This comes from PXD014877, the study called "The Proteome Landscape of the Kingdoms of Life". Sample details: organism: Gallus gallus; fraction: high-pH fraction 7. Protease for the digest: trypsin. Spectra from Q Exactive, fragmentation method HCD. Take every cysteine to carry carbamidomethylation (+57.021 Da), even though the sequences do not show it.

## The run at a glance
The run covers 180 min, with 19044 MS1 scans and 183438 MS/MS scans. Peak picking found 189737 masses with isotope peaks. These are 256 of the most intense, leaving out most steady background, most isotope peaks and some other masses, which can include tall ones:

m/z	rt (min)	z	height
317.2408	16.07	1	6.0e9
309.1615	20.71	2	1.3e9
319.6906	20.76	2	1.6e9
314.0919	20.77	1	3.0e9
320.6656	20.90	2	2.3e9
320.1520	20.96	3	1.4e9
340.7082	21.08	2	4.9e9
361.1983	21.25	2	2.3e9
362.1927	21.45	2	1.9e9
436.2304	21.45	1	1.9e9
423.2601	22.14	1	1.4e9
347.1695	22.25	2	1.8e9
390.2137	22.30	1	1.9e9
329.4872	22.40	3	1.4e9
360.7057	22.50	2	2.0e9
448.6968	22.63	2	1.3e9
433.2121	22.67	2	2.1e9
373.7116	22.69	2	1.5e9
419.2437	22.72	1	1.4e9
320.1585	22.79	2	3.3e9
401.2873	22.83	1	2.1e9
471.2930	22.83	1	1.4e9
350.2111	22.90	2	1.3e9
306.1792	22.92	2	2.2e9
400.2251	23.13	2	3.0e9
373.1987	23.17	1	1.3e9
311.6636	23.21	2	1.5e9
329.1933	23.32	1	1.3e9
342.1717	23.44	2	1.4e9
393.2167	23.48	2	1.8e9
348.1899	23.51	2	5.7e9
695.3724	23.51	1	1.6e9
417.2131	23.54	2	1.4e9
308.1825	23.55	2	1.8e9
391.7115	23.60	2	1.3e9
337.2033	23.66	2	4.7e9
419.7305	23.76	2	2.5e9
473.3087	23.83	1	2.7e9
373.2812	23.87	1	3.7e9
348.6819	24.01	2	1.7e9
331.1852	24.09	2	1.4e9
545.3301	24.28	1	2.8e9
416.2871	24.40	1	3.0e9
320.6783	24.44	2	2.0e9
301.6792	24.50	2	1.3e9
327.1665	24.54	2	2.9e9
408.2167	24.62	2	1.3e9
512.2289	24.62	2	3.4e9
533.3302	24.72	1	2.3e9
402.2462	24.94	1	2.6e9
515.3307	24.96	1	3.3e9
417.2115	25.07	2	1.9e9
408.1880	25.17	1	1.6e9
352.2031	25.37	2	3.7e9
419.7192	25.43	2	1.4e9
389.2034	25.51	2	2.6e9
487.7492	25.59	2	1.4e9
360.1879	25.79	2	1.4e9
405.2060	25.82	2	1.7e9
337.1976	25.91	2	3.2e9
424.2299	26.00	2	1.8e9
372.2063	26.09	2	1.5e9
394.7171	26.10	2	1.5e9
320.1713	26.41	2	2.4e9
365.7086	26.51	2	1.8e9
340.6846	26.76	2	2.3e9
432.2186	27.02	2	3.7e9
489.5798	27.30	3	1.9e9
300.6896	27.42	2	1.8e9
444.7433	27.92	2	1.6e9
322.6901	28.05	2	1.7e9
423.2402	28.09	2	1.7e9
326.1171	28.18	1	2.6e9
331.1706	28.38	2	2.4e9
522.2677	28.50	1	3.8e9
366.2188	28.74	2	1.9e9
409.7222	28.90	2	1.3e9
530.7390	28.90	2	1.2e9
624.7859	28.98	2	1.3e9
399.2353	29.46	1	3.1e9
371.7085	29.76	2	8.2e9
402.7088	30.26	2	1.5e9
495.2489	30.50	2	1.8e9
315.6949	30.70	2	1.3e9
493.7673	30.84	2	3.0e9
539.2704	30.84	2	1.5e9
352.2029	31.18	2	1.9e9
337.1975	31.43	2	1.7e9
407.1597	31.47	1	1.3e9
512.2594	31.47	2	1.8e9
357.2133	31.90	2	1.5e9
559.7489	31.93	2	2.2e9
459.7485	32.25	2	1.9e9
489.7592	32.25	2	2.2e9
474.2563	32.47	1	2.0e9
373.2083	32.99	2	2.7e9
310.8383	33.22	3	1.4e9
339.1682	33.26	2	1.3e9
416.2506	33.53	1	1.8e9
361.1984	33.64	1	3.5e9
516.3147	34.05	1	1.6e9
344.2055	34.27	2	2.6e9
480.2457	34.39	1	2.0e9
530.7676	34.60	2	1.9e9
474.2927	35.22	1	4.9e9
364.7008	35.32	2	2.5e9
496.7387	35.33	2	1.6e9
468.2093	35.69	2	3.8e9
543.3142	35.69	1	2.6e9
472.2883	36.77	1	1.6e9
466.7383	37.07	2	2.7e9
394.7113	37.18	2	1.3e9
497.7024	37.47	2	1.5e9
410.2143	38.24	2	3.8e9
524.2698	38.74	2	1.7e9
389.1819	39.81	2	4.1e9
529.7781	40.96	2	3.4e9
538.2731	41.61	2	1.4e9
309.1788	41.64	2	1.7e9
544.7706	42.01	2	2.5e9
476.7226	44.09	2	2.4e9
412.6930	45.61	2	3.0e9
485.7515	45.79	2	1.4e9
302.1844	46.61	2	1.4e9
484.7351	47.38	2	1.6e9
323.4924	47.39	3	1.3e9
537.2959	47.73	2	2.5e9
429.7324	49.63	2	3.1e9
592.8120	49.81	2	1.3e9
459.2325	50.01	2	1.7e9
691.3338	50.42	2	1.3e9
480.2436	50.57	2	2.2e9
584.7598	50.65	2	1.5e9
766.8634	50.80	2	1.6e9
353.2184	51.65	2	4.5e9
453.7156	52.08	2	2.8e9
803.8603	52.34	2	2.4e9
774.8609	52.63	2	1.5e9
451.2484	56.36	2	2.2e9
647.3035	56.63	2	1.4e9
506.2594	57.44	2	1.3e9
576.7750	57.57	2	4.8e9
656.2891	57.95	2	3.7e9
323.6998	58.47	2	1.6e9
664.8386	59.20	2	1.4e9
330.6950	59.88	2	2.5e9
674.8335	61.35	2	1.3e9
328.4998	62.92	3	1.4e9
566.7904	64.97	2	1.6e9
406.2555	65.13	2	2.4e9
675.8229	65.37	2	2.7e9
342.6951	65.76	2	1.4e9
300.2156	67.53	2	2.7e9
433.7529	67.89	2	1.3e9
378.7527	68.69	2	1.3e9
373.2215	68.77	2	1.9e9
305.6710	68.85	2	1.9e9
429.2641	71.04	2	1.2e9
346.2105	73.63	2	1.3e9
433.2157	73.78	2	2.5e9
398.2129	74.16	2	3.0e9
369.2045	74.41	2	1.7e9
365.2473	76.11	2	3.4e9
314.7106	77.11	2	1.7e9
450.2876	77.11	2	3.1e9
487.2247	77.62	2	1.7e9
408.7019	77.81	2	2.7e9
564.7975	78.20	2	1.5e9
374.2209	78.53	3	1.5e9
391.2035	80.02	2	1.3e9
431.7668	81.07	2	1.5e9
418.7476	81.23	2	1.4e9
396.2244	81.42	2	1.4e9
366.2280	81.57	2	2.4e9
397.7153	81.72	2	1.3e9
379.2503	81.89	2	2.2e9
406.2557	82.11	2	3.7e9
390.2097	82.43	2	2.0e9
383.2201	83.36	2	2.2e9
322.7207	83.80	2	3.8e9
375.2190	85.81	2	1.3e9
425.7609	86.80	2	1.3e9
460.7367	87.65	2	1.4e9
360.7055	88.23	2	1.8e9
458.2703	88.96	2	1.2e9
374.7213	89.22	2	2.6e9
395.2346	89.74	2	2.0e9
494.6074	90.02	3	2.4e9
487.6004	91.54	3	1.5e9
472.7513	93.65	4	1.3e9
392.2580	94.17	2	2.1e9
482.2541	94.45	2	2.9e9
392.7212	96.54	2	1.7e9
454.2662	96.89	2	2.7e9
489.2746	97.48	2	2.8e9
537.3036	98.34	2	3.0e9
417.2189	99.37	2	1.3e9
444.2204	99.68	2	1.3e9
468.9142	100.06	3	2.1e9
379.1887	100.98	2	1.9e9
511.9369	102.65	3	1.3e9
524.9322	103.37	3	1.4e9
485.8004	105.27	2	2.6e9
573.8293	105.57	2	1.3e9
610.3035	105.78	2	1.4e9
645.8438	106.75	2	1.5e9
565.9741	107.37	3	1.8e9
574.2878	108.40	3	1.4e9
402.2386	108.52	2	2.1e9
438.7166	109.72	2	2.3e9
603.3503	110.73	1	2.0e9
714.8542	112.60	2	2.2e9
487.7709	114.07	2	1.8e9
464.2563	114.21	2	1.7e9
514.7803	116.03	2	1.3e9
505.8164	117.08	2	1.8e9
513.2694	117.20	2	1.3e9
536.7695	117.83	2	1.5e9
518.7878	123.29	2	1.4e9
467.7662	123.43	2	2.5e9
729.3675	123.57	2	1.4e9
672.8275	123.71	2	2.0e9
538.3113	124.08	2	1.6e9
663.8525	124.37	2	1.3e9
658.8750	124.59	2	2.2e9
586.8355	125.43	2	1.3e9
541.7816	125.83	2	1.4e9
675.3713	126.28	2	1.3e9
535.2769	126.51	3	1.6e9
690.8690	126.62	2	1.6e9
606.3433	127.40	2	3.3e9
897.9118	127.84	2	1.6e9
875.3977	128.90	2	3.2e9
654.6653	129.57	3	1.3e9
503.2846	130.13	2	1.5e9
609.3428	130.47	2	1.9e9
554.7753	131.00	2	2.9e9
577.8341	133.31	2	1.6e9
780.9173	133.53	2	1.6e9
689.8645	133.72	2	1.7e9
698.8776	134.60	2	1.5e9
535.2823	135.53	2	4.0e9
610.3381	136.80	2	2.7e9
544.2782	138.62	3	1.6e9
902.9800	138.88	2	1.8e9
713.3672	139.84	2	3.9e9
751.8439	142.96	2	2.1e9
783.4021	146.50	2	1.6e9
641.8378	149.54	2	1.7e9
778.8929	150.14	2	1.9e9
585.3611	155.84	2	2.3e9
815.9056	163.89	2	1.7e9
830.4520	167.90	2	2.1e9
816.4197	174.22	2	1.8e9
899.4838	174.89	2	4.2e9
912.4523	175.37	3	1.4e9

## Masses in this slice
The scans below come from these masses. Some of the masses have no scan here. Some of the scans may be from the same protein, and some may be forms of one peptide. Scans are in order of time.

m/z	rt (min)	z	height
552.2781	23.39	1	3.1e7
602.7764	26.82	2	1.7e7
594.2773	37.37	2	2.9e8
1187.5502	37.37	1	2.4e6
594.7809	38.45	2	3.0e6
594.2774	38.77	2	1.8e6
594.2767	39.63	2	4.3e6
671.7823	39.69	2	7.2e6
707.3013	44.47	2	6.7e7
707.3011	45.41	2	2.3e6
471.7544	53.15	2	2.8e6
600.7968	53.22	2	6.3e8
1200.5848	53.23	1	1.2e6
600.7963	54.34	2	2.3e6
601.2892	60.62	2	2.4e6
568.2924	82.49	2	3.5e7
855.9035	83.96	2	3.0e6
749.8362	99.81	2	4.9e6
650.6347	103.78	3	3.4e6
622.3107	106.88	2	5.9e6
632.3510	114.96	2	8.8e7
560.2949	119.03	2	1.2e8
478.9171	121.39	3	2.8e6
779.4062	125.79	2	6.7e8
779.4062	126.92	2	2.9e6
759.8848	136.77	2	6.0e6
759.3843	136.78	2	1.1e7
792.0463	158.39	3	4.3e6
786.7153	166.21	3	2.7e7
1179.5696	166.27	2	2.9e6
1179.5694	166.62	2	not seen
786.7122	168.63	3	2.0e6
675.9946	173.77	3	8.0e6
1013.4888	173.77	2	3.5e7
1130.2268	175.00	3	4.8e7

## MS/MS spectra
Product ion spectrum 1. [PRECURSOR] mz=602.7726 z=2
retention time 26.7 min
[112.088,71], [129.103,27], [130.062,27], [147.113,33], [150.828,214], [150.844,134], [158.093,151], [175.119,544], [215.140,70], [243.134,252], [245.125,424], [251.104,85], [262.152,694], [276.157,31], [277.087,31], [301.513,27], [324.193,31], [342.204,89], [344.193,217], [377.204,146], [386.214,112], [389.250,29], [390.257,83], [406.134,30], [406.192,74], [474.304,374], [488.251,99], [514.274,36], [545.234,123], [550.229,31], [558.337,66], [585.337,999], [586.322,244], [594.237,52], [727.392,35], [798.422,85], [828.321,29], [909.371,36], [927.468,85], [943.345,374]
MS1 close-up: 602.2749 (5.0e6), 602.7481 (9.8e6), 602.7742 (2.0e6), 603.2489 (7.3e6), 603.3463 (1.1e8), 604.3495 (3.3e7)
Suggested sequence: M[Oxidation]EEANVQPNR selected as M+1, probability 0.90
Protein: Leucine rich pentatricopeptide repeat containing (LRPPRC, A0A8V0ZKH6)
Peaks accounted for: y_1 175.12, y_3 386.21, y_4 514.27, y_6 727.39, y_7 798.42, y_8 927.47, b_2 277.09, b_3 406.13, y_1-NH3 158.09, immonium R-NH3 112.09

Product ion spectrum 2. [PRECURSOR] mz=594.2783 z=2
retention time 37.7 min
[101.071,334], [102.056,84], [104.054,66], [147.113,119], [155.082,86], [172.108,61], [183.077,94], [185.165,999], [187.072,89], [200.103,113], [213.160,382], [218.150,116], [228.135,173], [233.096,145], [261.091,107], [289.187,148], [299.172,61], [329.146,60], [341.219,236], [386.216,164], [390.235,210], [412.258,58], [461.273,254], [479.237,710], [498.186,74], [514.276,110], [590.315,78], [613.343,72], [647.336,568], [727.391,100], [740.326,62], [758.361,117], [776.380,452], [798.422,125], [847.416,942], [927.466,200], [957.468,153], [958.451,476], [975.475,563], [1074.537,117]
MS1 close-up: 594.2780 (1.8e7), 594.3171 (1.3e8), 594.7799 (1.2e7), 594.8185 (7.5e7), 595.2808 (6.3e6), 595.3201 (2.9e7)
Suggested sequence: MEEANVQPNR, probability 0.90
Protein: Leucine rich pentatricopeptide repeat containing (LRPPRC, A0A8V0ZKH6)
Peaks accounted for: y_3 386.22, y_4 514.28, y_5 613.34, y_6 727.39, y_7 798.42, y_8 927.47, b_2 261.09, a_2 233.10, immonium Q 101.07, immonium E 102.06, immonium M 104.05
Probable second peptide in the scan: IVQAEGEATAAK (2+), giving y_1 147.11, b_2 213.16, y_2 218.15, y_3 289.19, b_3 341.22, y_4 390.24, b_4 412.26, y_5 461.27, y_6 590.32, y_7 647.34, y_8 776.38, y_9 847.42, y_10 975.48

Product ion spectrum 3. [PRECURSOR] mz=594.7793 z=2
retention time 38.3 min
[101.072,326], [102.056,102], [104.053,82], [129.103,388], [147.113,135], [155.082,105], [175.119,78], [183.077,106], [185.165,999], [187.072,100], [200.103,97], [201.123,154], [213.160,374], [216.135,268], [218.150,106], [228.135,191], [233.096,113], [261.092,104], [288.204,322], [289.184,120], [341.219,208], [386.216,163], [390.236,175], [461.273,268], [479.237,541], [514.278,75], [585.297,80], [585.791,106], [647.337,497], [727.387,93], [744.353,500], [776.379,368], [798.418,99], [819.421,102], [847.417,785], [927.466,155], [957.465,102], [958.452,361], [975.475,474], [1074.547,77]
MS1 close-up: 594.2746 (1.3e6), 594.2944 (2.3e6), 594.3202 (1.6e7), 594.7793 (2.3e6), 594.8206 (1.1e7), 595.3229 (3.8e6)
Suggested sequence: MEEANVQPNR selected as M+1, probability 0.90
Protein: Leucine rich pentatricopeptide repeat containing (LRPPRC, A0A8V0ZKH6)
Peaks accounted for: y_1 175.12, y_3 386.22, y_4 514.28, y_6 727.39, y_7 798.42, y_8 927.47, b_2 261.09, a_2 233.10, immonium Q 101.07, immonium E 102.06, immonium M 104.05

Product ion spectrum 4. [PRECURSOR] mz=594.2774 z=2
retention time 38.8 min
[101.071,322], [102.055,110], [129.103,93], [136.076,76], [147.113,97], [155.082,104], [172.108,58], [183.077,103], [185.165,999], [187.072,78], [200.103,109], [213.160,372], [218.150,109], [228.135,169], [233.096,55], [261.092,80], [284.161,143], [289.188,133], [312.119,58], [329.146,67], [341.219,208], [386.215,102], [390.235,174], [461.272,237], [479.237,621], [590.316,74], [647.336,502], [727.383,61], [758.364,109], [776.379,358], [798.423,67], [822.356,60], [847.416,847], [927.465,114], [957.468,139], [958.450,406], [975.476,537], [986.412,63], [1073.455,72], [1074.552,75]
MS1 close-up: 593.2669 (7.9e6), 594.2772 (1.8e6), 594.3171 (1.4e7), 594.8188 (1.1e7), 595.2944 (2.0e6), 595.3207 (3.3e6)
The same precursor as scan 2. Shared peaks include that scan's b_2, y_3, y_6, y_7 and y_8.
Suggested sequence: MEEANVQPNR, probability 0.70
Protein: Leucine rich pentatricopeptide repeat containing (LRPPRC, A0A8V0ZKH6), if the peptide is right
Peaks accounted for: y_3 386.22, y_6 727.38, y_7 798.42, y_8 927.47, b_2 261.09, a_2 233.10, immonium Q 101.07, immonium E 102.06

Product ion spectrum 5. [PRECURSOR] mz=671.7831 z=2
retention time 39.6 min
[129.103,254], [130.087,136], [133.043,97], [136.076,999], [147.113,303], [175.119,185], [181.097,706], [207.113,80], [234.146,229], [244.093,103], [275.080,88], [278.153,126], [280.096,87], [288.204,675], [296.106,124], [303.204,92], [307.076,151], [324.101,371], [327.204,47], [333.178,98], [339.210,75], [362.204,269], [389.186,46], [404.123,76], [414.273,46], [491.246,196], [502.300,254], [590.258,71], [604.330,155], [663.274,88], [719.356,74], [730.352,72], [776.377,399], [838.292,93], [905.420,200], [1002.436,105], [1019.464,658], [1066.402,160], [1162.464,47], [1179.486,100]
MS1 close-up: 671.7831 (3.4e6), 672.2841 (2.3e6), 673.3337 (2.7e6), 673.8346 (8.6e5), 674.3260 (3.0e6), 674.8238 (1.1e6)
Suggested sequence: YCNEGDIEGASK, probability 0.99
Protein: Leucine rich pentatricopeptide repeat containing (LRPPRC, A0A8V0ZKH6)
Peaks accounted for: y_1 147.11, y_2 234.15, y_4 362.20, y_5 491.25, y_6 604.33, y_7 719.36, y_8 776.38, y_9 905.42, y_10 1019.46, y_11 1179.49, b_2 324.10, y_1-H2O 129.10, y_1-NH3 130.09, y_10-NH3 1002.44, y_11-NH3 1162.46, a_2 296.11, parent-NH3 2+ 663.27, int(NE) 244.09, int(CN) 275.08, int(CNE) 404.12, immonium C(cam) 133.04, immonium Y 136.08

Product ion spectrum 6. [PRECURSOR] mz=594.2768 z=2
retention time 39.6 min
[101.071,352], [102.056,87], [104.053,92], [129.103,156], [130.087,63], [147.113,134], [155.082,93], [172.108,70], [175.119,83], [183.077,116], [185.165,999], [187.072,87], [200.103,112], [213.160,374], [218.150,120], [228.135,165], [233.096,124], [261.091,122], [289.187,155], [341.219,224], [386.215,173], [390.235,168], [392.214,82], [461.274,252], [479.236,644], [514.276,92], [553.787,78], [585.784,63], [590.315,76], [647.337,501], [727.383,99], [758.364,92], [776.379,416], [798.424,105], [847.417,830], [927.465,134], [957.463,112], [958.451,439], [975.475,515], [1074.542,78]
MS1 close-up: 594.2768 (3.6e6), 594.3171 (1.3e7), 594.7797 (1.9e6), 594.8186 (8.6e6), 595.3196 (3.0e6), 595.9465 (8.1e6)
Same precursor as scan 2, but 2 min later. The peaks in common include scan 2's b_2, y_3, y_4, y_6, y_7 and y_8.
Suggested sequence: MEEANVQPNR, probability 0.90
Protein: Leucine rich pentatricopeptide repeat containing (LRPPRC, A0A8V0ZKH6)
Peaks accounted for: y_1 175.12, y_3 386.22, y_4 514.28, y_6 727.38, y_7 798.42, y_8 927.47, b_2 261.09, a_2 233.10, immonium Q 101.07, immonium E 102.06, immonium M 104.05
Probable second peptide in the scan: IVQAEGEATAAK (2+), giving y_1 147.11, b_2 213.16, y_2 218.15, y_3 289.19, b_3 341.22, y_4 390.24, y_5 461.27, y_6 590.32, y_7 647.34, y_8 776.38, y_9 847.42, y_10 975.48, y_11 1074.54

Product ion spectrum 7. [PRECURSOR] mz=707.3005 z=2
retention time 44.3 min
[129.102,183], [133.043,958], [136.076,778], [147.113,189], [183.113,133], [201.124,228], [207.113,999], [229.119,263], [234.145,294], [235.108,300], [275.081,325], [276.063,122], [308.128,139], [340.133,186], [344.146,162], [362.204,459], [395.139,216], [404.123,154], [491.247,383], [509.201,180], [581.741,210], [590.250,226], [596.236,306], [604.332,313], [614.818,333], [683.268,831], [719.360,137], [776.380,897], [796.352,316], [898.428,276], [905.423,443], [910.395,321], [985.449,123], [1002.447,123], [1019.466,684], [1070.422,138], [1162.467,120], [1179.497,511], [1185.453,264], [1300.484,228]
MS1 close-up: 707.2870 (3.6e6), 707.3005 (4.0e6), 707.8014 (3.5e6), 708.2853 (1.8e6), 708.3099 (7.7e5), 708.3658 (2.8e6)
Relative to scan 5, this peptide measures about 71.03 Da heavier. Shared peaks include that scan's y_4, y_5, y_6, y_7, y_8, y_9, y_10 and y_11. Shifted by that mass: scan 5's b_2 to 395.14 (b_3 here).
Suggested sequence: AYCNEGDIEGASK, probability 0.99
Protein: Leucine rich pentatricopeptide repeat containing (LRPPRC, A0A8V0ZKH6)
Peaks accounted for: y_1 147.11, y_2 234.15, y_4 362.20, y_5 491.25, y_6 604.33, y_7 719.36, y_8 776.38, y_9 905.42, y_10 1019.47, y_11 1179.50, y_11 2+ 590.25, b_2 235.11, b_3 395.14, y_1-H2O 129.10, y_10-NH3 1002.45, y_11-NH3 2+ 581.74, a_2 207.11, int(DI-CO) 201.12, int(DI) 229.12, int(CN) 275.08, int(CNE) 404.12, immonium C(cam) 133.04, immonium Y 136.08

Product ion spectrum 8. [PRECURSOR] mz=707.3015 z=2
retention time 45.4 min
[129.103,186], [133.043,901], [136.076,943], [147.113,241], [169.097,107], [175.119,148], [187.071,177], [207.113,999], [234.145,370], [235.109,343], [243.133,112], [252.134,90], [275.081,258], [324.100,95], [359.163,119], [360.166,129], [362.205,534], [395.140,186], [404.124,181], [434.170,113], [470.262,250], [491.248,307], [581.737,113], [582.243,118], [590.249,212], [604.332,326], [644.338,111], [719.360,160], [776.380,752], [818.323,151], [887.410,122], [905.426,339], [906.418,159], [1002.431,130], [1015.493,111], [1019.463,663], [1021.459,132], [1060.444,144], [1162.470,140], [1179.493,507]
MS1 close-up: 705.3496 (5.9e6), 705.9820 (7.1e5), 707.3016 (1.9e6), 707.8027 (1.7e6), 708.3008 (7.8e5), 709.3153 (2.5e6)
The same precursor as scan 7. Shared peaks include that scan's y_5, y_6, y_7, y_8, y_9, y_10, y_11 and y_11 2+.
Suggested sequence: AYCNEGDIEGASK, probability 0.99
Protein: Leucine rich pentatricopeptide repeat containing (LRPPRC, A0A8V0ZKH6)
Peaks accounted for: y_1 147.11, y_2 234.15, y_4 362.21, y_5 491.25, y_6 604.33, y_7 719.36, y_8 776.38, y_9 905.43, y_10 1019.46, y_11 1179.49, y_11 2+ 590.25, b_2 235.11, b_3 395.14, y_1-H2O 129.10, y_9-H2O 887.41, y_11-NH3 2+ 581.74, a_2 207.11, int(EG) 187.07, int(IE) 243.13, int(CN) 275.08, int(YC) 324.10, int(CNE) 404.12, immonium C(cam) 133.04, immonium Y 136.08, y_11-NH3 2+ isotope 582.24

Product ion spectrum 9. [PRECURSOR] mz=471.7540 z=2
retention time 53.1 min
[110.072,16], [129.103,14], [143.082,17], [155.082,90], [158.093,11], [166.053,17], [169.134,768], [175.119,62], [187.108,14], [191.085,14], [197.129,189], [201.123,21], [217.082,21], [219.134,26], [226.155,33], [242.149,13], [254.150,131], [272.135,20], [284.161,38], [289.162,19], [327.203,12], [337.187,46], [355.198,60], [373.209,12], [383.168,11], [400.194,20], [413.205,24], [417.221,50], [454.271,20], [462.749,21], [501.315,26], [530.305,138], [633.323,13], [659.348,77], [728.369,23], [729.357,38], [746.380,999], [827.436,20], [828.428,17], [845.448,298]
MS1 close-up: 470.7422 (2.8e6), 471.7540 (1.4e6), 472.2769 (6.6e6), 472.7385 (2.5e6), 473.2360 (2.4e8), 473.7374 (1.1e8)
Suggested sequence: PVSEIQNR, probability 0.99
Protein: Leucine rich pentatricopeptide repeat containing (LRPPRC, A0A8V0ZKH6)
Peaks accounted for: y_1 175.12, y_2 289.16, y_3 417.22, y_4 530.31, y_5 659.35, y_6 746.38, y_7 845.45, b_2 197.13, b_3 284.16, b_4 413.21, y_1-NH3 158.09, y_2-NH3 272.14, y_3-NH3 400.19, y_6-H2O 728.37, y_6-NH3 729.36, y_7-H2O 827.44, y_7-NH3 828.43, a_2 169.13, parent-H2O 2+ 462.75, int(VS) 187.11, int(SE) 217.08, int(IQ) 242.15

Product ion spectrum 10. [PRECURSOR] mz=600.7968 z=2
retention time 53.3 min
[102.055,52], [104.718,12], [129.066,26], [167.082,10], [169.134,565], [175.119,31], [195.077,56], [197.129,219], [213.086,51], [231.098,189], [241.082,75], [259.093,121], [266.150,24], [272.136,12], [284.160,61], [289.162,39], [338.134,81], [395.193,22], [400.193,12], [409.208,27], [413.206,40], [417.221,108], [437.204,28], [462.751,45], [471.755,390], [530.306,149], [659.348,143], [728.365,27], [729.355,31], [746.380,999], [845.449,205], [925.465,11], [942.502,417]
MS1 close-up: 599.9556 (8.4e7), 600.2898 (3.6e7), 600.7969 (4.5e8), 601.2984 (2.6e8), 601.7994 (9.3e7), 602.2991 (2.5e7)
Against scan 9, the neutral mass is about 258.09 Da heavier. The peaks in common include scan 9's y_1, y_2, y_3, y_4, y_5, y_6 and y_7.
Suggested sequence: EEPVSEIQNR, probability 0.99
Protein: Leucine rich pentatricopeptide repeat containing (LRPPRC, A0A8V0ZKH6)
Peaks accounted for: y_1 175.12, y_2 289.16, y_3 417.22, y_4 530.31, y_5 659.35, y_6 746.38, y_7 845.45, y_8 942.50, y_8 2+ 471.76, b_2 259.09, y_2-NH3 272.14, y_3-NH3 400.19, y_6-H2O 728.37, y_6-NH3 729.36, y_8-H2O 2+ 462.75, b_2-H2O 241.08, b_3-H2O 338.13, b_4-H2O 437.20, a_1 102.06, a_2 231.10, int(PV-CO) 169.13, int(PV) 197.13, int(PVS-H2O) 266.15, int(PVS) 284.16, int(EPVS) 413.21

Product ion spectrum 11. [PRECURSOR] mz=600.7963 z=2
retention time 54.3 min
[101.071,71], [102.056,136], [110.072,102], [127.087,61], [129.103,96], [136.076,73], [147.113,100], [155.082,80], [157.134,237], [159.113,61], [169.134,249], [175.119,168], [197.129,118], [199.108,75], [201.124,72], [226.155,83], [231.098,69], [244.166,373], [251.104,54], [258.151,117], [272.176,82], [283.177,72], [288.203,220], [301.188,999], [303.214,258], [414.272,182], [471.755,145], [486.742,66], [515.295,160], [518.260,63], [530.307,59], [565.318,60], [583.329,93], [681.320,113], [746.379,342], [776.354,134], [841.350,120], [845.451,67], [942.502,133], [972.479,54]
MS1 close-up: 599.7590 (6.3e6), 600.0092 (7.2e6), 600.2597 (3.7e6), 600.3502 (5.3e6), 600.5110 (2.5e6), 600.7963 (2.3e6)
The same precursor as scan 10. Recurring here: scan 10's y_1, y_4, y_6, y_7, y_8 and y_8 2+.
Suggested sequence: EEPVSEIQNR, probability 0.99
Protein: Leucine rich pentatricopeptide repeat containing (LRPPRC, A0A8V0ZKH6)
Peaks accounted for: y_1 175.12, y_4 530.31, y_6 746.38, y_7 845.45, y_8 942.50, y_8 2+ 471.76, a_1 102.06, a_2 231.10, immonium Q 101.07

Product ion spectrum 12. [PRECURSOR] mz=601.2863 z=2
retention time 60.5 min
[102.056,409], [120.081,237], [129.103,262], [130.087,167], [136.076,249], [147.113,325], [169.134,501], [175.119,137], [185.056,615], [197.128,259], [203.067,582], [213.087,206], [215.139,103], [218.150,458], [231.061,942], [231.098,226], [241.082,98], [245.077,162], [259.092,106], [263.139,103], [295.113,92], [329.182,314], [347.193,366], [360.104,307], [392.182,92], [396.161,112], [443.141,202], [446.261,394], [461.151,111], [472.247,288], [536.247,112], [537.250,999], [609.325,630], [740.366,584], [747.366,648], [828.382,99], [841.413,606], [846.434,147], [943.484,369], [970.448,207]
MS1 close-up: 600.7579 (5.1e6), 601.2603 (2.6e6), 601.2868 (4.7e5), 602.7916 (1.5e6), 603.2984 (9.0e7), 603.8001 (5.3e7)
Against scan 10, this peptide measures about 0.98 Da heavier. Shared peaks include scan 10's b_2 and y_1. Moved by the same mass, divided by the ion's charge: scan 10's y_6 to 747.37, y_7 to 846.43, y_8 to 943.48, y_8 2+ to 472.25.
Suggested sequence: EEPVSEIQN[Deamidated]R, probability 0.55 / EEPVSEIQ[Deamidated]NR, probability 0.15
Same sequence; the site is what is uncertain.
Protein: Leucine rich pentatricopeptide repeat containing (LRPPRC, A0A8V0ZKH6), if the peptide is right
Peaks accounted for under the best match: y_1 175.12, y_6 747.37, y_7 846.43, y_8 943.48, y_8 2+ 472.25, b_2 259.09, b_2-H2O 241.08, a_1 102.06, a_2 231.10

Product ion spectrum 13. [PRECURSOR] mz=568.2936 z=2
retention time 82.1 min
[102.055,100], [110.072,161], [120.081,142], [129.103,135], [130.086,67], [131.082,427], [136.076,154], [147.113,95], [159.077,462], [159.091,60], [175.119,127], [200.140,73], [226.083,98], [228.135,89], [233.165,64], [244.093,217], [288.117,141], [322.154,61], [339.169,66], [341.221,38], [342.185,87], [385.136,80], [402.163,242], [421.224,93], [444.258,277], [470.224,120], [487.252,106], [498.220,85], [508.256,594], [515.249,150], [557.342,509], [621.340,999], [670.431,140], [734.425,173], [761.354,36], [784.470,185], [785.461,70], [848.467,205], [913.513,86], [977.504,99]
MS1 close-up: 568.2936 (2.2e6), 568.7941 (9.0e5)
Suggested sequence: SAENILSVM[Oxidation]R, probability 0.99
Protein: Leucine rich pentatricopeptide repeat containing (LRPPRC, A0A8V0ZKH6)
Peaks accounted for: y_1 175.12, y_2 322.15, y_3 421.22, y_4 508.26, y_5 621.34, y_6 734.43, y_7 848.47, y_8 977.50, b_2 159.08, b_3 288.12, b_4 402.16, b_5 515.25, y_4-CH4SO 444.26, y_5-CH4SO 557.34, y_6-CH4SO 670.43, y_7-CH4SO 784.47, y_8-CH4SO 913.51, b_4-NH3 385.14, b_5-NH3 498.22, a_2 131.08, a_5 487.25, int(NI-CO) 200.14, int(EN-H2O) 226.08, int(NI) 228.14, int(EN) 244.09, int(NIL) 341.22, immonium E 102.06

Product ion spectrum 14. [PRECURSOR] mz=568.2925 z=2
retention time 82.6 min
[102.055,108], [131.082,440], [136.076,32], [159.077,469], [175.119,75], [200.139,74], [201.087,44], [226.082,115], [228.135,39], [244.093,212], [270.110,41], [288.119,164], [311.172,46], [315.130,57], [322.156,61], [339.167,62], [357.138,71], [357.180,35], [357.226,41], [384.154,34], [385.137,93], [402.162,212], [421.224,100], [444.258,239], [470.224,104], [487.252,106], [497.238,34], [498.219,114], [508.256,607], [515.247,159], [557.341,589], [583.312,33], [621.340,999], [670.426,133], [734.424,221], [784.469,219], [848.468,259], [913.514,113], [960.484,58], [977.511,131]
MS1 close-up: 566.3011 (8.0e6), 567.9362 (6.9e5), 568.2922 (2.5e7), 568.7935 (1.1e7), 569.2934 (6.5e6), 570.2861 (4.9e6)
Same precursor as scan 13. The peaks in common include scan 13's y_1, y_2, y_3, y_4, y_5, y_6, y_7 and y_8.
Suggested sequence: SAENILSVM[Oxidation]R, probability 0.99
Protein: Leucine rich pentatricopeptide repeat containing (LRPPRC, A0A8V0ZKH6)
Peaks accounted for: y_1 175.12, y_2 322.16, y_3 421.22, y_4 508.26, y_5 621.34, y_5 2+ 311.17, y_6 734.42, y_7 848.47, y_8 977.51, b_2 159.08, b_3 288.12, b_4 402.16, b_5 515.25, y_3-CH4SO 357.23, y_4-CH4SO 444.26, y_5-CH4SO 557.34, y_6-CH4SO 670.43, y_7-CH4SO 784.47, y_8-CH4SO 913.51, y_8-NH3 960.48, b_3-H2O 270.11, b_4-H2O 384.15, b_4-NH3 385.14, b_5-H2O 497.24, b_5-NH3 498.22, a_2 131.08, a_5 487.25, int(NI-CO) 200.14, int(AE) 201.09, int(EN-H2O) 226.08, int(NI) 228.14, int(EN) 244.09, int(AEN) 315.13, int(ENI-H2O) 339.17, int(ENI) 357.18, immonium E 102.06

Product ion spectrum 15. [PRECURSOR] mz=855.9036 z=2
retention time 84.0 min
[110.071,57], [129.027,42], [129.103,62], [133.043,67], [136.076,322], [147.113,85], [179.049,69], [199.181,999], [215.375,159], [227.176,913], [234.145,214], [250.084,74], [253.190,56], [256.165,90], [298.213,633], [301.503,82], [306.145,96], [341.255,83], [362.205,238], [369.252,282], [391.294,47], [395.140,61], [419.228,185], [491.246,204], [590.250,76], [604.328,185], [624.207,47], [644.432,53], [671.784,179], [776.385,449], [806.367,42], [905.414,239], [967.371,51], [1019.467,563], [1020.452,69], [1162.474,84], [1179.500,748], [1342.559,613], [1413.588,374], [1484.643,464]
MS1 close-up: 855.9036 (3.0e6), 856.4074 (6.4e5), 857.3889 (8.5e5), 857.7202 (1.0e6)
Compared with scan 8, this peptide measures about 297.20 Da heavier. Shared peaks include that scan's y_4, y_5, y_6, y_8, y_9, y_10, y_11 and y_11 2+.
Suggested sequence: LIAAYCNEGDIEGASK, probability 0.99
Protein: Leucine rich pentatricopeptide repeat containing (LRPPRC, A0A8V0ZKH6)
Peaks accounted for: y_1 147.11, y_2 234.15, y_4 362.21, y_5 491.25, y_6 604.33, y_8 776.39, y_9 905.41, y_10 1019.47, y_11 1179.50, y_11 2+ 590.25, y_12 1342.56, y_12 2+ 671.78, y_13 1413.59, y_14 1484.64, b_2 227.18, b_3 298.21, b_4 369.25, y_1-H2O 129.10, y_11-NH3 1162.47, a_2 199.18, a_4 341.26, int(IAA) 256.17, int(AAY) 306.15, int(AYC) 395.14, int(IAAY) 419.23, immonium C(cam) 133.04, immonium Y 136.08

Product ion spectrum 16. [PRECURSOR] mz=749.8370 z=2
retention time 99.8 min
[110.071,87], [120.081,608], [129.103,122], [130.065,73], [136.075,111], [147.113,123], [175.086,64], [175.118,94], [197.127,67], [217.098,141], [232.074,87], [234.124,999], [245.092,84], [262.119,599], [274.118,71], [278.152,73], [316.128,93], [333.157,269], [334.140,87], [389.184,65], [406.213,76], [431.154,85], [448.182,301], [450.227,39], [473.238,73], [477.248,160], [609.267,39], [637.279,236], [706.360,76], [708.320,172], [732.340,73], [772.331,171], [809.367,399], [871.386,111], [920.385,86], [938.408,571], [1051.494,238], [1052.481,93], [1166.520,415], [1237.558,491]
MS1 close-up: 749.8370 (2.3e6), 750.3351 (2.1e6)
Suggested sequence: NFADIETACAQMK, probability 0.99
Protein: Leucine rich pentatricopeptide repeat containing (LRPPRC, A0A8V0ZKH6)
Peaks accounted for: y_1 147.11, y_2 278.15, y_3 406.21, y_4 477.25, y_5 637.28, y_6 708.32, y_7 809.37, y_8 938.41, y_9 1051.49, y_10 1166.52, y_11 1237.56, b_2 262.12, b_3 333.16, b_4 448.18, y_1-H2O 129.10, y_3-NH3 389.18, b_2-NH3 245.09, b_3-NH3 316.13, b_4-NH3 431.15, a_2 234.12, int(AC) 232.07, int(FAD) 334.14, immonium F 120.08

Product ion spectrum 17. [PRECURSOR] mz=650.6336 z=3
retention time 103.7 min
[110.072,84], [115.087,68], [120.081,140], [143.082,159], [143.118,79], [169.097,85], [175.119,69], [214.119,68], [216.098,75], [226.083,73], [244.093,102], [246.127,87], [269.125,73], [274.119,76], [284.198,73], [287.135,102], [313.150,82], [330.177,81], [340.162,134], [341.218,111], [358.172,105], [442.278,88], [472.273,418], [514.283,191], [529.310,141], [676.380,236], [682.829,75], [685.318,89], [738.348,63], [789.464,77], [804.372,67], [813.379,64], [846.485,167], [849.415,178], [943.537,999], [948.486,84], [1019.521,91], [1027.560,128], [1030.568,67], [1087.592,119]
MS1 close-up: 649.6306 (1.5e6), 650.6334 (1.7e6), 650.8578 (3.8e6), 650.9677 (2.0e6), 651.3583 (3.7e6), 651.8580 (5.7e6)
Suggested sequence: ENVDQGSFFLQHCVNR, probability 0.90
Protein: Leucine rich pentatricopeptide repeat containing (LRPPRC, A0A8V0ZKH6)
Peaks accounted for: y_1 175.12, y_5 685.32, y_6 813.38, y_11 2+ 682.83, y_13 2+ 804.37, b_2 244.09, y_12-NH3 2+ 738.35, b_2-H2O 226.08, a_2 216.10, immonium H 110.07, immonium F 120.08

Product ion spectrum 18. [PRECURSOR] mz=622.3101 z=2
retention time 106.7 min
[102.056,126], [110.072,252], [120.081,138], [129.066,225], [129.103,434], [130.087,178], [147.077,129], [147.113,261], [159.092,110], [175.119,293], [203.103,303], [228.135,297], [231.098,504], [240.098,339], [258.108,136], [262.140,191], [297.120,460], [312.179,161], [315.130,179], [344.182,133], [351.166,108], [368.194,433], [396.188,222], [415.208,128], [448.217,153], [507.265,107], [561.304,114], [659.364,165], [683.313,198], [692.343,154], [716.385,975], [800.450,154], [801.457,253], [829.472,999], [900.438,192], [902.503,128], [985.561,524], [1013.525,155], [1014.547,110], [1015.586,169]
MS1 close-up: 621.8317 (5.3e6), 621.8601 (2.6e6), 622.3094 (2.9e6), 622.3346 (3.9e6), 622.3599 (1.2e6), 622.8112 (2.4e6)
Suggested sequence: TELAHMIWDK, probability 0.99
Protein: Leucine rich pentatricopeptide repeat containing (LRPPRC, A0A8V0ZKH6)
Peaks accounted for: y_1 147.11, y_2 262.14, y_3 448.22, y_4 561.30, y_5 692.34, y_6 2+ 415.21, y_7 900.44, y_8 1013.53, y_8 2+ 507.27, b_2 231.10, b_3 344.18, b_6 683.31, y_1-H2O 129.10, y_1-NH3 130.09, a_2 203.10, immonium E 102.06, immonium H 110.07, immonium W 159.09

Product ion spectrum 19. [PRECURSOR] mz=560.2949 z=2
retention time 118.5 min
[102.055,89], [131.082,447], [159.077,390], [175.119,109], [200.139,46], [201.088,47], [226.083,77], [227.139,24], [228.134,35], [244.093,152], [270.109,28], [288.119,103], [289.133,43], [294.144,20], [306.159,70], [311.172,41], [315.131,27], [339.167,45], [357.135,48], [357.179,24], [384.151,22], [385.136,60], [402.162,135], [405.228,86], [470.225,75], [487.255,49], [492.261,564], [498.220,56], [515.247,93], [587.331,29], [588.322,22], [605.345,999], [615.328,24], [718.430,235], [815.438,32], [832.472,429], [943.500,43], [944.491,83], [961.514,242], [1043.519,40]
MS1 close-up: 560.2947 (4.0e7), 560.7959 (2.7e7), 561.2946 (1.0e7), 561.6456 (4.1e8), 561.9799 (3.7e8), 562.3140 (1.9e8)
Against scan 14, this peptide measures about 16.00 Da lighter. The peaks in common include scan 14's b_2, b_3, b_4, b_5 and y_1. Moved by the same mass: scan 14's y_2 to 306.16, y_3 to 405.23, y_4 to 492.26, y_5 to 605.35, y_6 to 718.43.
Suggested sequence: SAENILSVMR, probability 0.99
Protein: Leucine rich pentatricopeptide repeat containing (LRPPRC, A0A8V0ZKH6)
Peaks accounted for: y_1 175.12, y_2 306.16, y_3 405.23, y_4 492.26, y_5 605.35, y_6 718.43, y_7 832.47, y_8 961.51, b_2 159.08, b_3 288.12, b_4 402.16, b_5 515.25, y_2-NH3 289.13, y_5-H2O 587.33, y_5-NH3 588.32, y_7-NH3 815.44, y_8-H2O 943.50, y_8-NH3 944.49, b_3-H2O 270.11, b_4-H2O 384.15, b_4-NH3 385.14, b_5-NH3 498.22, a_2 131.08, a_5 487.26, int(NI-CO) 200.14, int(AE) 201.09, int(EN-H2O) 226.08, int(NI) 228.13, int(EN) 244.09, int(AEN) 315.13, int(ENI-H2O) 339.17, int(ENI) 357.18, immonium E 102.06

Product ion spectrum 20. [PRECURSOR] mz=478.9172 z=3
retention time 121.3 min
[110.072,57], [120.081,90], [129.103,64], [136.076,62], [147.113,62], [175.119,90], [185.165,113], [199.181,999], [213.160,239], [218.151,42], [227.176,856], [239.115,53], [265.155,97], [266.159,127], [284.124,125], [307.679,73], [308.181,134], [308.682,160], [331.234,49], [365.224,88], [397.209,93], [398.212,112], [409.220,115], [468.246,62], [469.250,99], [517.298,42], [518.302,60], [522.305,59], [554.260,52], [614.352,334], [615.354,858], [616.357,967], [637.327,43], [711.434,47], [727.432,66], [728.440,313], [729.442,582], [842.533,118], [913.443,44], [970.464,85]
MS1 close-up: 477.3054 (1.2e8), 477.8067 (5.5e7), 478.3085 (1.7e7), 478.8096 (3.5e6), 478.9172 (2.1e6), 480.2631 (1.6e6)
Suggested sequence: LITHGFEDISFR, probability 0.99
Protein: Leucine rich pentatricopeptide repeat containing (LRPPRC, A0A8V0ZKH6)
Peaks accounted for: y_1 175.12, y_3 409.22, y_5 637.33, y_8 970.46, y_9 2+ 554.26, b_2 227.18, b_5 522.31, b_8 913.44, a_2 199.18, immonium H 110.07, immonium F 120.08

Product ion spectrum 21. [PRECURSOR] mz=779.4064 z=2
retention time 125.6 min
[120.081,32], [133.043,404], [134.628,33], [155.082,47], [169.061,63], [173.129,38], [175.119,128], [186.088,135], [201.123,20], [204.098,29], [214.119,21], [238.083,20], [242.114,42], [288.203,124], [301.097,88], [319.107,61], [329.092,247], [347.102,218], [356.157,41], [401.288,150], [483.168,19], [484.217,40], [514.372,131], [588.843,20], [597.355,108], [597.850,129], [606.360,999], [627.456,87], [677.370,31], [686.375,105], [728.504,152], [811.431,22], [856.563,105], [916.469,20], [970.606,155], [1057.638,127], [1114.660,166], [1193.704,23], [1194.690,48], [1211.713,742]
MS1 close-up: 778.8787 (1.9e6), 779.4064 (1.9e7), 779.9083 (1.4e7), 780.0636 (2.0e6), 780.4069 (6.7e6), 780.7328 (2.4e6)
Suggested sequence: EGCPGSNQTLLLLR, probability 0.99
Protein: Leucine rich pentatricopeptide repeat containing (LRPPRC, A0A8V0ZKH6)
Peaks accounted for: y_1 175.12, y_2 288.20, y_3 401.29, y_4 514.37, y_5 627.46, y_6 728.50, y_7 856.56, y_8 970.61, y_9 1057.64, y_10 1114.66, y_11 1211.71, y_11 2+ 606.36, y_12 2+ 686.38, b_3 347.10, y_11-H2O 1193.70, y_11-NH3 1194.69, y_11-H2O 2+ 597.36, y_11-NH3 2+ 597.85, y_12-H2O 2+ 677.37, b_2-H2O 169.06, b_3-H2O 329.09, b_5-H2O 483.17, a_3 319.11, int(PG) 155.08, int(PGS) 242.11, int(PGSN) 356.16, int(PGSNQ) 484.22, immonium C(cam) 133.04

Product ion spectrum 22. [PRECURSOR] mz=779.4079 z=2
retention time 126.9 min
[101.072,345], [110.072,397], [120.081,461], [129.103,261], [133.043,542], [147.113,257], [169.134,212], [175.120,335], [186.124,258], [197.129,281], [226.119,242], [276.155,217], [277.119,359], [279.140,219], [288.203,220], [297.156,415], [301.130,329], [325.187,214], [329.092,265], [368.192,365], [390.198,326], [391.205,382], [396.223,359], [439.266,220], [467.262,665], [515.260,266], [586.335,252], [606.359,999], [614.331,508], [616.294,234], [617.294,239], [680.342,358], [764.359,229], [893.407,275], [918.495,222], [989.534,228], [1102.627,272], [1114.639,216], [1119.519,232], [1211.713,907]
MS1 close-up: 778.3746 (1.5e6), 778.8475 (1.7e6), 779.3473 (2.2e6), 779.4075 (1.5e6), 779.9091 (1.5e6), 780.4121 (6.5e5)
The same precursor as scan 21. Shared peaks include scan 21's y_1, y_2, y_11 and y_11 2+.
Suggested sequence: EGCPGSNQTLLLLR, probability 0.90
Protein: Leucine rich pentatricopeptide repeat containing (LRPPRC, A0A8V0ZKH6)
Peaks accounted for: y_1 175.12, y_2 288.20, y_11 1211.71, y_11 2+ 606.36, b_3-H2O 329.09, immonium Q 101.07, immonium C(cam) 133.04

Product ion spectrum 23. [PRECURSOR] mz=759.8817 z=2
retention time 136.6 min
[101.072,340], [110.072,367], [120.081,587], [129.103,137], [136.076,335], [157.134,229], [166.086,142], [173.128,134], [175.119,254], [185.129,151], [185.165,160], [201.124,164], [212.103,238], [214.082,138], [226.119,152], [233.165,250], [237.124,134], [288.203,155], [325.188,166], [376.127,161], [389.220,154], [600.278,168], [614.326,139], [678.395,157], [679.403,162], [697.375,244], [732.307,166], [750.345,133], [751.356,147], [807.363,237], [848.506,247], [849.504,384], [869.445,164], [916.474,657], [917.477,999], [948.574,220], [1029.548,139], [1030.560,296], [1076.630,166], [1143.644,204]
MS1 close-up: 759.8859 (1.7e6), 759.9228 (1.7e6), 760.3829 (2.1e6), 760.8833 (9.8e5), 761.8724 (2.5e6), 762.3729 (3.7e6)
Suggested sequence: SCGALLPEVLSSER selected as M+1, probability 0.55
Protein: Leucine rich pentatricopeptide repeat containing (LRPPRC, A0A8V0ZKH6), if the peptide is right
Peaks accounted for: y_1 175.12, y_8 916.47, y_9 1029.55, b_4 376.13, y_8 isotope 917.48, y_9 isotope 1030.56

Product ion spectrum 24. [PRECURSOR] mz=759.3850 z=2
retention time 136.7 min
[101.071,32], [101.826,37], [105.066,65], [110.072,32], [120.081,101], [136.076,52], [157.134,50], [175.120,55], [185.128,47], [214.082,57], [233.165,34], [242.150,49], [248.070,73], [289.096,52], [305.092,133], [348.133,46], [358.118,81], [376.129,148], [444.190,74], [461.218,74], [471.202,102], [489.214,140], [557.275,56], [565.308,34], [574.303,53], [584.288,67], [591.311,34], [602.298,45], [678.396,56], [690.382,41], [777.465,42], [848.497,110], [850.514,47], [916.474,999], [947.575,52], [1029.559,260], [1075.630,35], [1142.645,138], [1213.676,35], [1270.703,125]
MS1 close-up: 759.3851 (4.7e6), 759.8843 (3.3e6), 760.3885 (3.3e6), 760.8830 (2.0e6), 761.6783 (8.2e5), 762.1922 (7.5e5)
Suggested sequence: SCGALLPEVLSSER, probability 0.99
Protein: Leucine rich pentatricopeptide repeat containing (LRPPRC, A0A8V0ZKH6)
Peaks accounted for: y_1 175.12, y_5 591.31, y_6 690.38, y_8 916.47, y_9 1029.56, y_10 1142.65, y_11 1213.68, y_12 1270.70, b_2 248.07, b_3 305.09, b_4 376.13, b_5 489.21, b_6 602.30, b_4-H2O 358.12, b_5-H2O 471.20, b_6-H2O 584.29, a_4 348.13, a_5 461.22, a_6 574.30, int(AL-CO) 157.13, int(AL) 185.13, int(GAL) 242.15, int(CGA) 289.10

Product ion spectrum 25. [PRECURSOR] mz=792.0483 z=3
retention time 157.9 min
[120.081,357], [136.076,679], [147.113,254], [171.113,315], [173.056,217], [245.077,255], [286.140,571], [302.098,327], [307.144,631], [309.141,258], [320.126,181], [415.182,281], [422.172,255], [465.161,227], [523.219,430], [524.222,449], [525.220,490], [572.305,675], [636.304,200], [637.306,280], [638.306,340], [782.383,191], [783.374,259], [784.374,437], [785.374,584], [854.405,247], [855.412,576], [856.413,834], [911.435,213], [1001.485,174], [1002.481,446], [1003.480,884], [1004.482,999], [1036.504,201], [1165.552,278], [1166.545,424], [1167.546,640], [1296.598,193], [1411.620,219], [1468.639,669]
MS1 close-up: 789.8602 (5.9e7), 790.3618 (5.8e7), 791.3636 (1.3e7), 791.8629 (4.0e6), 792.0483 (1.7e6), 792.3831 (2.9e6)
Suggested sequence: VM[Oxidation]HELGVELNAETYTDYVFK, probability 0.90
Protein: Leucine rich pentatricopeptide repeat containing (LRPPRC, A0A8V0ZKH6)
Peaks accounted for: y_1 147.11, y_8 1036.50, y_9 1165.55, b_7 782.38, b_8 911.44, immonium F 120.08, immonium Y 136.08

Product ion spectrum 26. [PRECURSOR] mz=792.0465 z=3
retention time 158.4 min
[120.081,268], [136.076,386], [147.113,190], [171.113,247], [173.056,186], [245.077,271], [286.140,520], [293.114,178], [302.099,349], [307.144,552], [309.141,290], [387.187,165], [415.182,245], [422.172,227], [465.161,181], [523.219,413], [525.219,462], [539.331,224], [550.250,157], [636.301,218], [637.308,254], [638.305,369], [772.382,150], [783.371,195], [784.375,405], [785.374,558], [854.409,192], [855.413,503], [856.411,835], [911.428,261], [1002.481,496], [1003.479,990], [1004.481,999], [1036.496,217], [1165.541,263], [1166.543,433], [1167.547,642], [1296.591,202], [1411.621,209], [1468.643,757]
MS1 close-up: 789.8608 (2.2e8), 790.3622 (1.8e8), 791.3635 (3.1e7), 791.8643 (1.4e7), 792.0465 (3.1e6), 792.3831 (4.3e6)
The same precursor as scan 25. Shared peaks include scan 25's b_8, y_1, y_8 and y_9.
Suggested sequence: VM[Oxidation]HELGVELNAETYTDYVFK, probability 0.90
Protein: Leucine rich pentatricopeptide repeat containing (LRPPRC, A0A8V0ZKH6)
Peaks accounted for: y_1 147.11, y_6 772.38, y_8 1036.50, y_9 1165.54, b_8 911.43, immonium F 120.08, immonium Y 136.08

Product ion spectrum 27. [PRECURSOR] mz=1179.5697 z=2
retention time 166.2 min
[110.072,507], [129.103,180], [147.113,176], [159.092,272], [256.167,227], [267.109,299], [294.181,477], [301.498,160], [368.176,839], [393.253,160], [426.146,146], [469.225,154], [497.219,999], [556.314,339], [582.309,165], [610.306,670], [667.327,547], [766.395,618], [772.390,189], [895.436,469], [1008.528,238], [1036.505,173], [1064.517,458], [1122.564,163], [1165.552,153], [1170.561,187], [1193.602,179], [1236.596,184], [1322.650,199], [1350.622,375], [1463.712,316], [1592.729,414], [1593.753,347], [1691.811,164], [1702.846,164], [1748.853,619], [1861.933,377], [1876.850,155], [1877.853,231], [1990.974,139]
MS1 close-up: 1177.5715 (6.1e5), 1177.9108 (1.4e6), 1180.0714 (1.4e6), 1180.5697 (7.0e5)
Against scan 26, this peptide measures about 15.99 Da lighter. The peaks in common include scan 26's y_1, y_6, y_8 and y_9. Moved by the same mass: that scan's b_8 to 895.44.
Suggested sequence: VMHELGVELNAETYTDYVFK, probability 0.99
Protein: Leucine rich pentatricopeptide repeat containing (LRPPRC, A0A8V0ZKH6)
Peaks accounted for: y_1 147.11, y_2 294.18, y_3 393.25, y_4 556.31, y_6 772.39, y_8 1036.51, y_9 1165.55, y_10 1236.60, y_11 1350.62, y_12 1463.71, y_14 1691.81, y_15 1748.85, y_16 1861.93, y_17 1990.97, y_18 2+ 1064.52, b_3 368.18, b_4 497.22, b_5 610.31, b_6 667.33, b_7 766.40, b_8 895.44, b_9 1008.53, b_10 1122.56, b_11 1193.60, b_12 1322.65, y_1-H2O 129.10, a_4 469.23, a_5 582.31, parent-H2O 2+ 1170.56, int(HE) 267.11, immonium H 110.07

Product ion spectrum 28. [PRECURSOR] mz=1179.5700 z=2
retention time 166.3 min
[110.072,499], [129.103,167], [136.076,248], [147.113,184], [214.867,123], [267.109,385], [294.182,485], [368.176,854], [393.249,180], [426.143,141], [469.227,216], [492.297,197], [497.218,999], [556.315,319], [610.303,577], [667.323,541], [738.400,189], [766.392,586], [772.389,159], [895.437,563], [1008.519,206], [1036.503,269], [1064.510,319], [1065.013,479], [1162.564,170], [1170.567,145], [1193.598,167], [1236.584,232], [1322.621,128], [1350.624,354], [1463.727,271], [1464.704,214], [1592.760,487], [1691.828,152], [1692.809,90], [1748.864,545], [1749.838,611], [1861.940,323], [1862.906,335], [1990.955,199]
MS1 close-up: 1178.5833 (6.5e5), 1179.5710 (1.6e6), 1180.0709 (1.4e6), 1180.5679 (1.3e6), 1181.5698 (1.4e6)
The same precursor as scan 27 and at about the same time. Recurring here: that scan's y_10, y_11, y_12, y_14, y_15, y_16, y_17 and y_18 2+.
Suggested sequence: VMHELGVELNAETYTDYVFK, probability 0.99
Protein: Leucine rich pentatricopeptide repeat containing (LRPPRC, A0A8V0ZKH6)
Peaks accounted for: y_1 147.11, y_2 294.18, y_3 393.25, y_4 556.32, y_6 772.39, y_8 1036.50, y_10 1236.58, y_11 1350.62, y_12 1463.73, y_13 1592.76, y_14 1691.83, y_15 1748.86, y_16 1861.94, y_17 1990.96, y_18 2+ 1064.51, b_3 368.18, b_4 497.22, b_5 610.30, b_6 667.32, b_7 766.39, b_8 895.44, b_9 1008.52, b_11 1193.60, y_1-H2O 129.10, a_4 469.23, a_7 738.40, parent-H2O 2+ 1170.57, int(HE) 267.11, immonium H 110.07, immonium Y 136.08, y_18 2+ isotope 1065.01

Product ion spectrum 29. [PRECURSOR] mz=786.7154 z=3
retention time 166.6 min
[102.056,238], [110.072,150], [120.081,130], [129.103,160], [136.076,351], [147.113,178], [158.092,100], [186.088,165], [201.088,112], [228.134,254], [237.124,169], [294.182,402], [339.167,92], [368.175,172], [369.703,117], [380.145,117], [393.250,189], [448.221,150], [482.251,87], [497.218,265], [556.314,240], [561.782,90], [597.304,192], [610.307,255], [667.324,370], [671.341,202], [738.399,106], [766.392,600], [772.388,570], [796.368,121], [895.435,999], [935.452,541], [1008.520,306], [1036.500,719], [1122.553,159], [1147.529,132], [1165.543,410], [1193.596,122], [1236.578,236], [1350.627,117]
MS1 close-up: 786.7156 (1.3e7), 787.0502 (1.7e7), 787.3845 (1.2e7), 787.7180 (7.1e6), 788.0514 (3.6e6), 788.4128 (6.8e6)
The same neutral mass as scan 27, at another charge and at about the same time. Recurring here: that scan's y_2, y_3, y_4, y_6, y_8, y_9, y_10 and y_11.
Suggested sequence: VMHELGVELNAETYTDYVFK, probability 0.99
Protein: Leucine rich pentatricopeptide repeat containing (LRPPRC, A0A8V0ZKH6)
Peaks accounted for: y_1 147.11, y_2 294.18, y_3 393.25, y_4 556.31, y_5 671.34, y_6 772.39, y_7 935.45, y_8 1036.50, y_9 1165.54, y_10 1236.58, y_11 1350.63, b_3 368.18, b_4 497.22, b_5 610.31, b_6 667.32, b_7 766.39, b_8 895.44, b_8 2+ 448.22, b_9 1008.52, b_10 1122.55, b_10 2+ 561.78, b_11 1193.60, b_11 2+ 597.30, y_1-H2O 129.10, y_9-H2O 1147.53, a_7 738.40, int(NA-CO) 158.09, int(NA) 186.09, int(AE) 201.09, int(LN) 228.13, int(YTD) 380.15, immonium E 102.06, immonium H 110.07, immonium F 120.08, immonium Y 136.08

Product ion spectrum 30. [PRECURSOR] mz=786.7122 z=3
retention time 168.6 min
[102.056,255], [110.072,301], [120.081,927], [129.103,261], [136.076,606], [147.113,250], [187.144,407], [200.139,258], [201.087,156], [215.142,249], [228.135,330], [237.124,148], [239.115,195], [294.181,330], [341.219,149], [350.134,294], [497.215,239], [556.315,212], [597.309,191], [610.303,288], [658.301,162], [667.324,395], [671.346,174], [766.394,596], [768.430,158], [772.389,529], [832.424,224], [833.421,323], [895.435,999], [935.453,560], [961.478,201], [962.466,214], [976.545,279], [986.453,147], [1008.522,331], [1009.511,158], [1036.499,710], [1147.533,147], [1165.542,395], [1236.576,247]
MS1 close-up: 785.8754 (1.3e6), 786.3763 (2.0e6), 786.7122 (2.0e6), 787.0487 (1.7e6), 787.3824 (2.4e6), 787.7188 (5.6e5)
Same precursor as scan 29, but 2 min later. The peaks in common include that scan's y_2, y_4, y_5, y_6, y_7, y_8, y_9 and y_10.
Suggested sequence: VMHELGVELNAETYTDYVFK, probability 0.99
Protein: Leucine rich pentatricopeptide repeat containing (LRPPRC, A0A8V0ZKH6)
Peaks accounted for: y_1 147.11, y_2 294.18, y_4 556.32, y_5 671.35, y_6 772.39, y_7 935.45, y_8 1036.50, y_9 1165.54, y_10 1236.58, b_4 497.22, b_5 610.30, b_6 667.32, b_7 766.39, b_8 895.44, b_9 1008.52, b_11 2+ 597.31, y_1-H2O 129.10, y_9-H2O 1147.53, int(LN-CO) 200.14, int(AE) 201.09, int(LN) 228.14, immonium E 102.06, immonium H 110.07, immonium F 120.08, immonium Y 136.08

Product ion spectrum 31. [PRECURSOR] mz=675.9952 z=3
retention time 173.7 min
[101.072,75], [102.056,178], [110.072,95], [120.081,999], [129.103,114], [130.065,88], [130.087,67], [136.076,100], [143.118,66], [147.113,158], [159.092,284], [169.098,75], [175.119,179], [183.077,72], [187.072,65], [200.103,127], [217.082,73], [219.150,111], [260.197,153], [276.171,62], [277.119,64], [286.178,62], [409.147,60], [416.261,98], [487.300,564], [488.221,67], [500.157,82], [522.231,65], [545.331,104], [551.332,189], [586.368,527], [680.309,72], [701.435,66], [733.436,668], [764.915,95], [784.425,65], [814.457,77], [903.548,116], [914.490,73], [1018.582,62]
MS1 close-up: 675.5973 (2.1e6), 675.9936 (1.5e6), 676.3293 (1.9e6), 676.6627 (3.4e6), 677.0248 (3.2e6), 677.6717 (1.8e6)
Suggested sequence: ENNCLFETDGLFVAQIR, probability 0.90
Protein: Leucine rich pentatricopeptide repeat containing (LRPPRC, A0A8V0ZKH6)
Peaks accounted for: y_1 175.12, y_3 416.26, y_4 487.30, y_5 586.37, y_6 733.44, y_8 903.55, b_4-H2O 500.16, a_1 102.06, int(AQ) 200.10, int(TD) 217.08, int(FE) 277.12, immonium Q 101.07, immonium F 120.08

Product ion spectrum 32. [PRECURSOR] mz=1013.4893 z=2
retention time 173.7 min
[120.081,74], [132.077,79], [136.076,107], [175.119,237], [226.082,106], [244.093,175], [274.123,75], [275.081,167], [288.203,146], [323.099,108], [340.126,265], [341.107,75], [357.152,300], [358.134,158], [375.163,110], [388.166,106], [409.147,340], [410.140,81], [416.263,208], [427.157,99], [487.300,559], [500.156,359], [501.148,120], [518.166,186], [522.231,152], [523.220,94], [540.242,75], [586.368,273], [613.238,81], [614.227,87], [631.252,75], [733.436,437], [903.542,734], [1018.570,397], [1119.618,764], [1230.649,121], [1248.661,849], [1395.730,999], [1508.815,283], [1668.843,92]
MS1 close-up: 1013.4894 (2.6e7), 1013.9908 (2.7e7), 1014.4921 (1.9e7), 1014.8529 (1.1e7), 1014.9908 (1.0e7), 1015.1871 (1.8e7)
The same neutral mass as scan 31, in a different charge state and at about the same time. Recurring here: scan 31's y_1, y_3, y_4, y_5, y_6 and y_8.
Suggested sequence: ENNCLFETDGLFVAQIR, probability 0.99
Protein: Leucine rich pentatricopeptide repeat containing (LRPPRC, A0A8V0ZKH6)
Peaks accounted for: y_1 175.12, y_2 288.20, y_3 416.26, y_4 487.30, y_5 586.37, y_6 733.44, y_8 903.54, y_9 1018.57, y_10 1119.62, y_11 1248.66, y_12 1395.73, y_13 1508.82, y_14 1668.84, b_2 244.09, b_3 358.13, b_4 518.17, b_5 631.25, y_11-H2O 1230.65, b_2-H2O 226.08, b_3-H2O 340.13, b_3-NH3 341.11, b_4-H2O 500.16, b_5-H2O 613.24, b_5-NH3 614.23, int(CL) 274.12, int(NC) 275.08, int(NCL) 388.17, immonium F 120.08

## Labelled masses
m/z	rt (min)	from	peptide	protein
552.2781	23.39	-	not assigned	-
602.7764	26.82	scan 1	M[Oxidation]EEANVQPNR selected as M+1	LRPPRC
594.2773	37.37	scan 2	MEEANVQPNR	LRPPRC
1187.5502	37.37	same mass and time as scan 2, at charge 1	MEEANVQPNR	LRPPRC
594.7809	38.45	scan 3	MEEANVQPNR selected as M+1	LRPPRC
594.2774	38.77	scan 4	MEEANVQPNR (uncertain)	LRPPRC, if the peptide is right
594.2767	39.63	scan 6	MEEANVQPNR	LRPPRC
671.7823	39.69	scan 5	YCNEGDIEGASK	LRPPRC
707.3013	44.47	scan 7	AYCNEGDIEGASK	LRPPRC
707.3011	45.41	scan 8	AYCNEGDIEGASK	LRPPRC
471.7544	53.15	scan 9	PVSEIQNR	LRPPRC
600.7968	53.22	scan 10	EEPVSEIQNR	LRPPRC
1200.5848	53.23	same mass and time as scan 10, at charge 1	EEPVSEIQNR	LRPPRC
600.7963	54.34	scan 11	EEPVSEIQNR	LRPPRC
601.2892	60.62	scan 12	EEPVSEIQN[Deamidated]R (uncertain)	LRPPRC, if the peptide is right
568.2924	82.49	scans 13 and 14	SAENILSVM[Oxidation]R	LRPPRC
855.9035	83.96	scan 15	LIAAYCNEGDIEGASK	LRPPRC
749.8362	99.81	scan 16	NFADIETACAQMK	LRPPRC
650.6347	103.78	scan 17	ENVDQGSFFLQHCVNR	LRPPRC
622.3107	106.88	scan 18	TELAHMIWDK	LRPPRC
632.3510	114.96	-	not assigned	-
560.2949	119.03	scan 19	SAENILSVMR	LRPPRC
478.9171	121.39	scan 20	LITHGFEDISFR	LRPPRC
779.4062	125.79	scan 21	EGCPGSNQTLLLLR	LRPPRC
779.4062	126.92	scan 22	EGCPGSNQTLLLLR	LRPPRC
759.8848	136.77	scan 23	SCGALLPEVLSSER selected as M+1 (uncertain)	LRPPRC, if the peptide is right
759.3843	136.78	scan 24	SCGALLPEVLSSER	LRPPRC
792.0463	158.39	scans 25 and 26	VM[Oxidation]HELGVELNAETYTDYVFK	LRPPRC
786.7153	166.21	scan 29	VMHELGVELNAETYTDYVFK	LRPPRC
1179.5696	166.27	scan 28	VMHELGVELNAETYTDYVFK	LRPPRC
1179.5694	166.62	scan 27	VMHELGVELNAETYTDYVFK	LRPPRC
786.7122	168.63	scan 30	VMHELGVELNAETYTDYVFK	LRPPRC
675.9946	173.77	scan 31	ENNCLFETDGLFVAQIR	LRPPRC
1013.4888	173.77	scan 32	ENNCLFETDGLFVAQIR	LRPPRC
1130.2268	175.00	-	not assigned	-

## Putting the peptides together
- Scans 1, 2, 3, 5, 6, 7, 8, 9, 10, 11, 13, 14, 15, 16, 17, 18, 19, 20, 21, 22, 24, 25, 26, 27, 28, 29, 30, 31 and 32: 15 peptides of Leucine rich pentatricopeptide repeat containing (LRPPRC, A0A8V0ZKH6). These scans cover residues 99-108, 145-182, 218-227, 233-248, 280-289, 375-386, 397-412 and 493-542 of its 1418 residues. Scans 4, 12 and 23 may belong here too.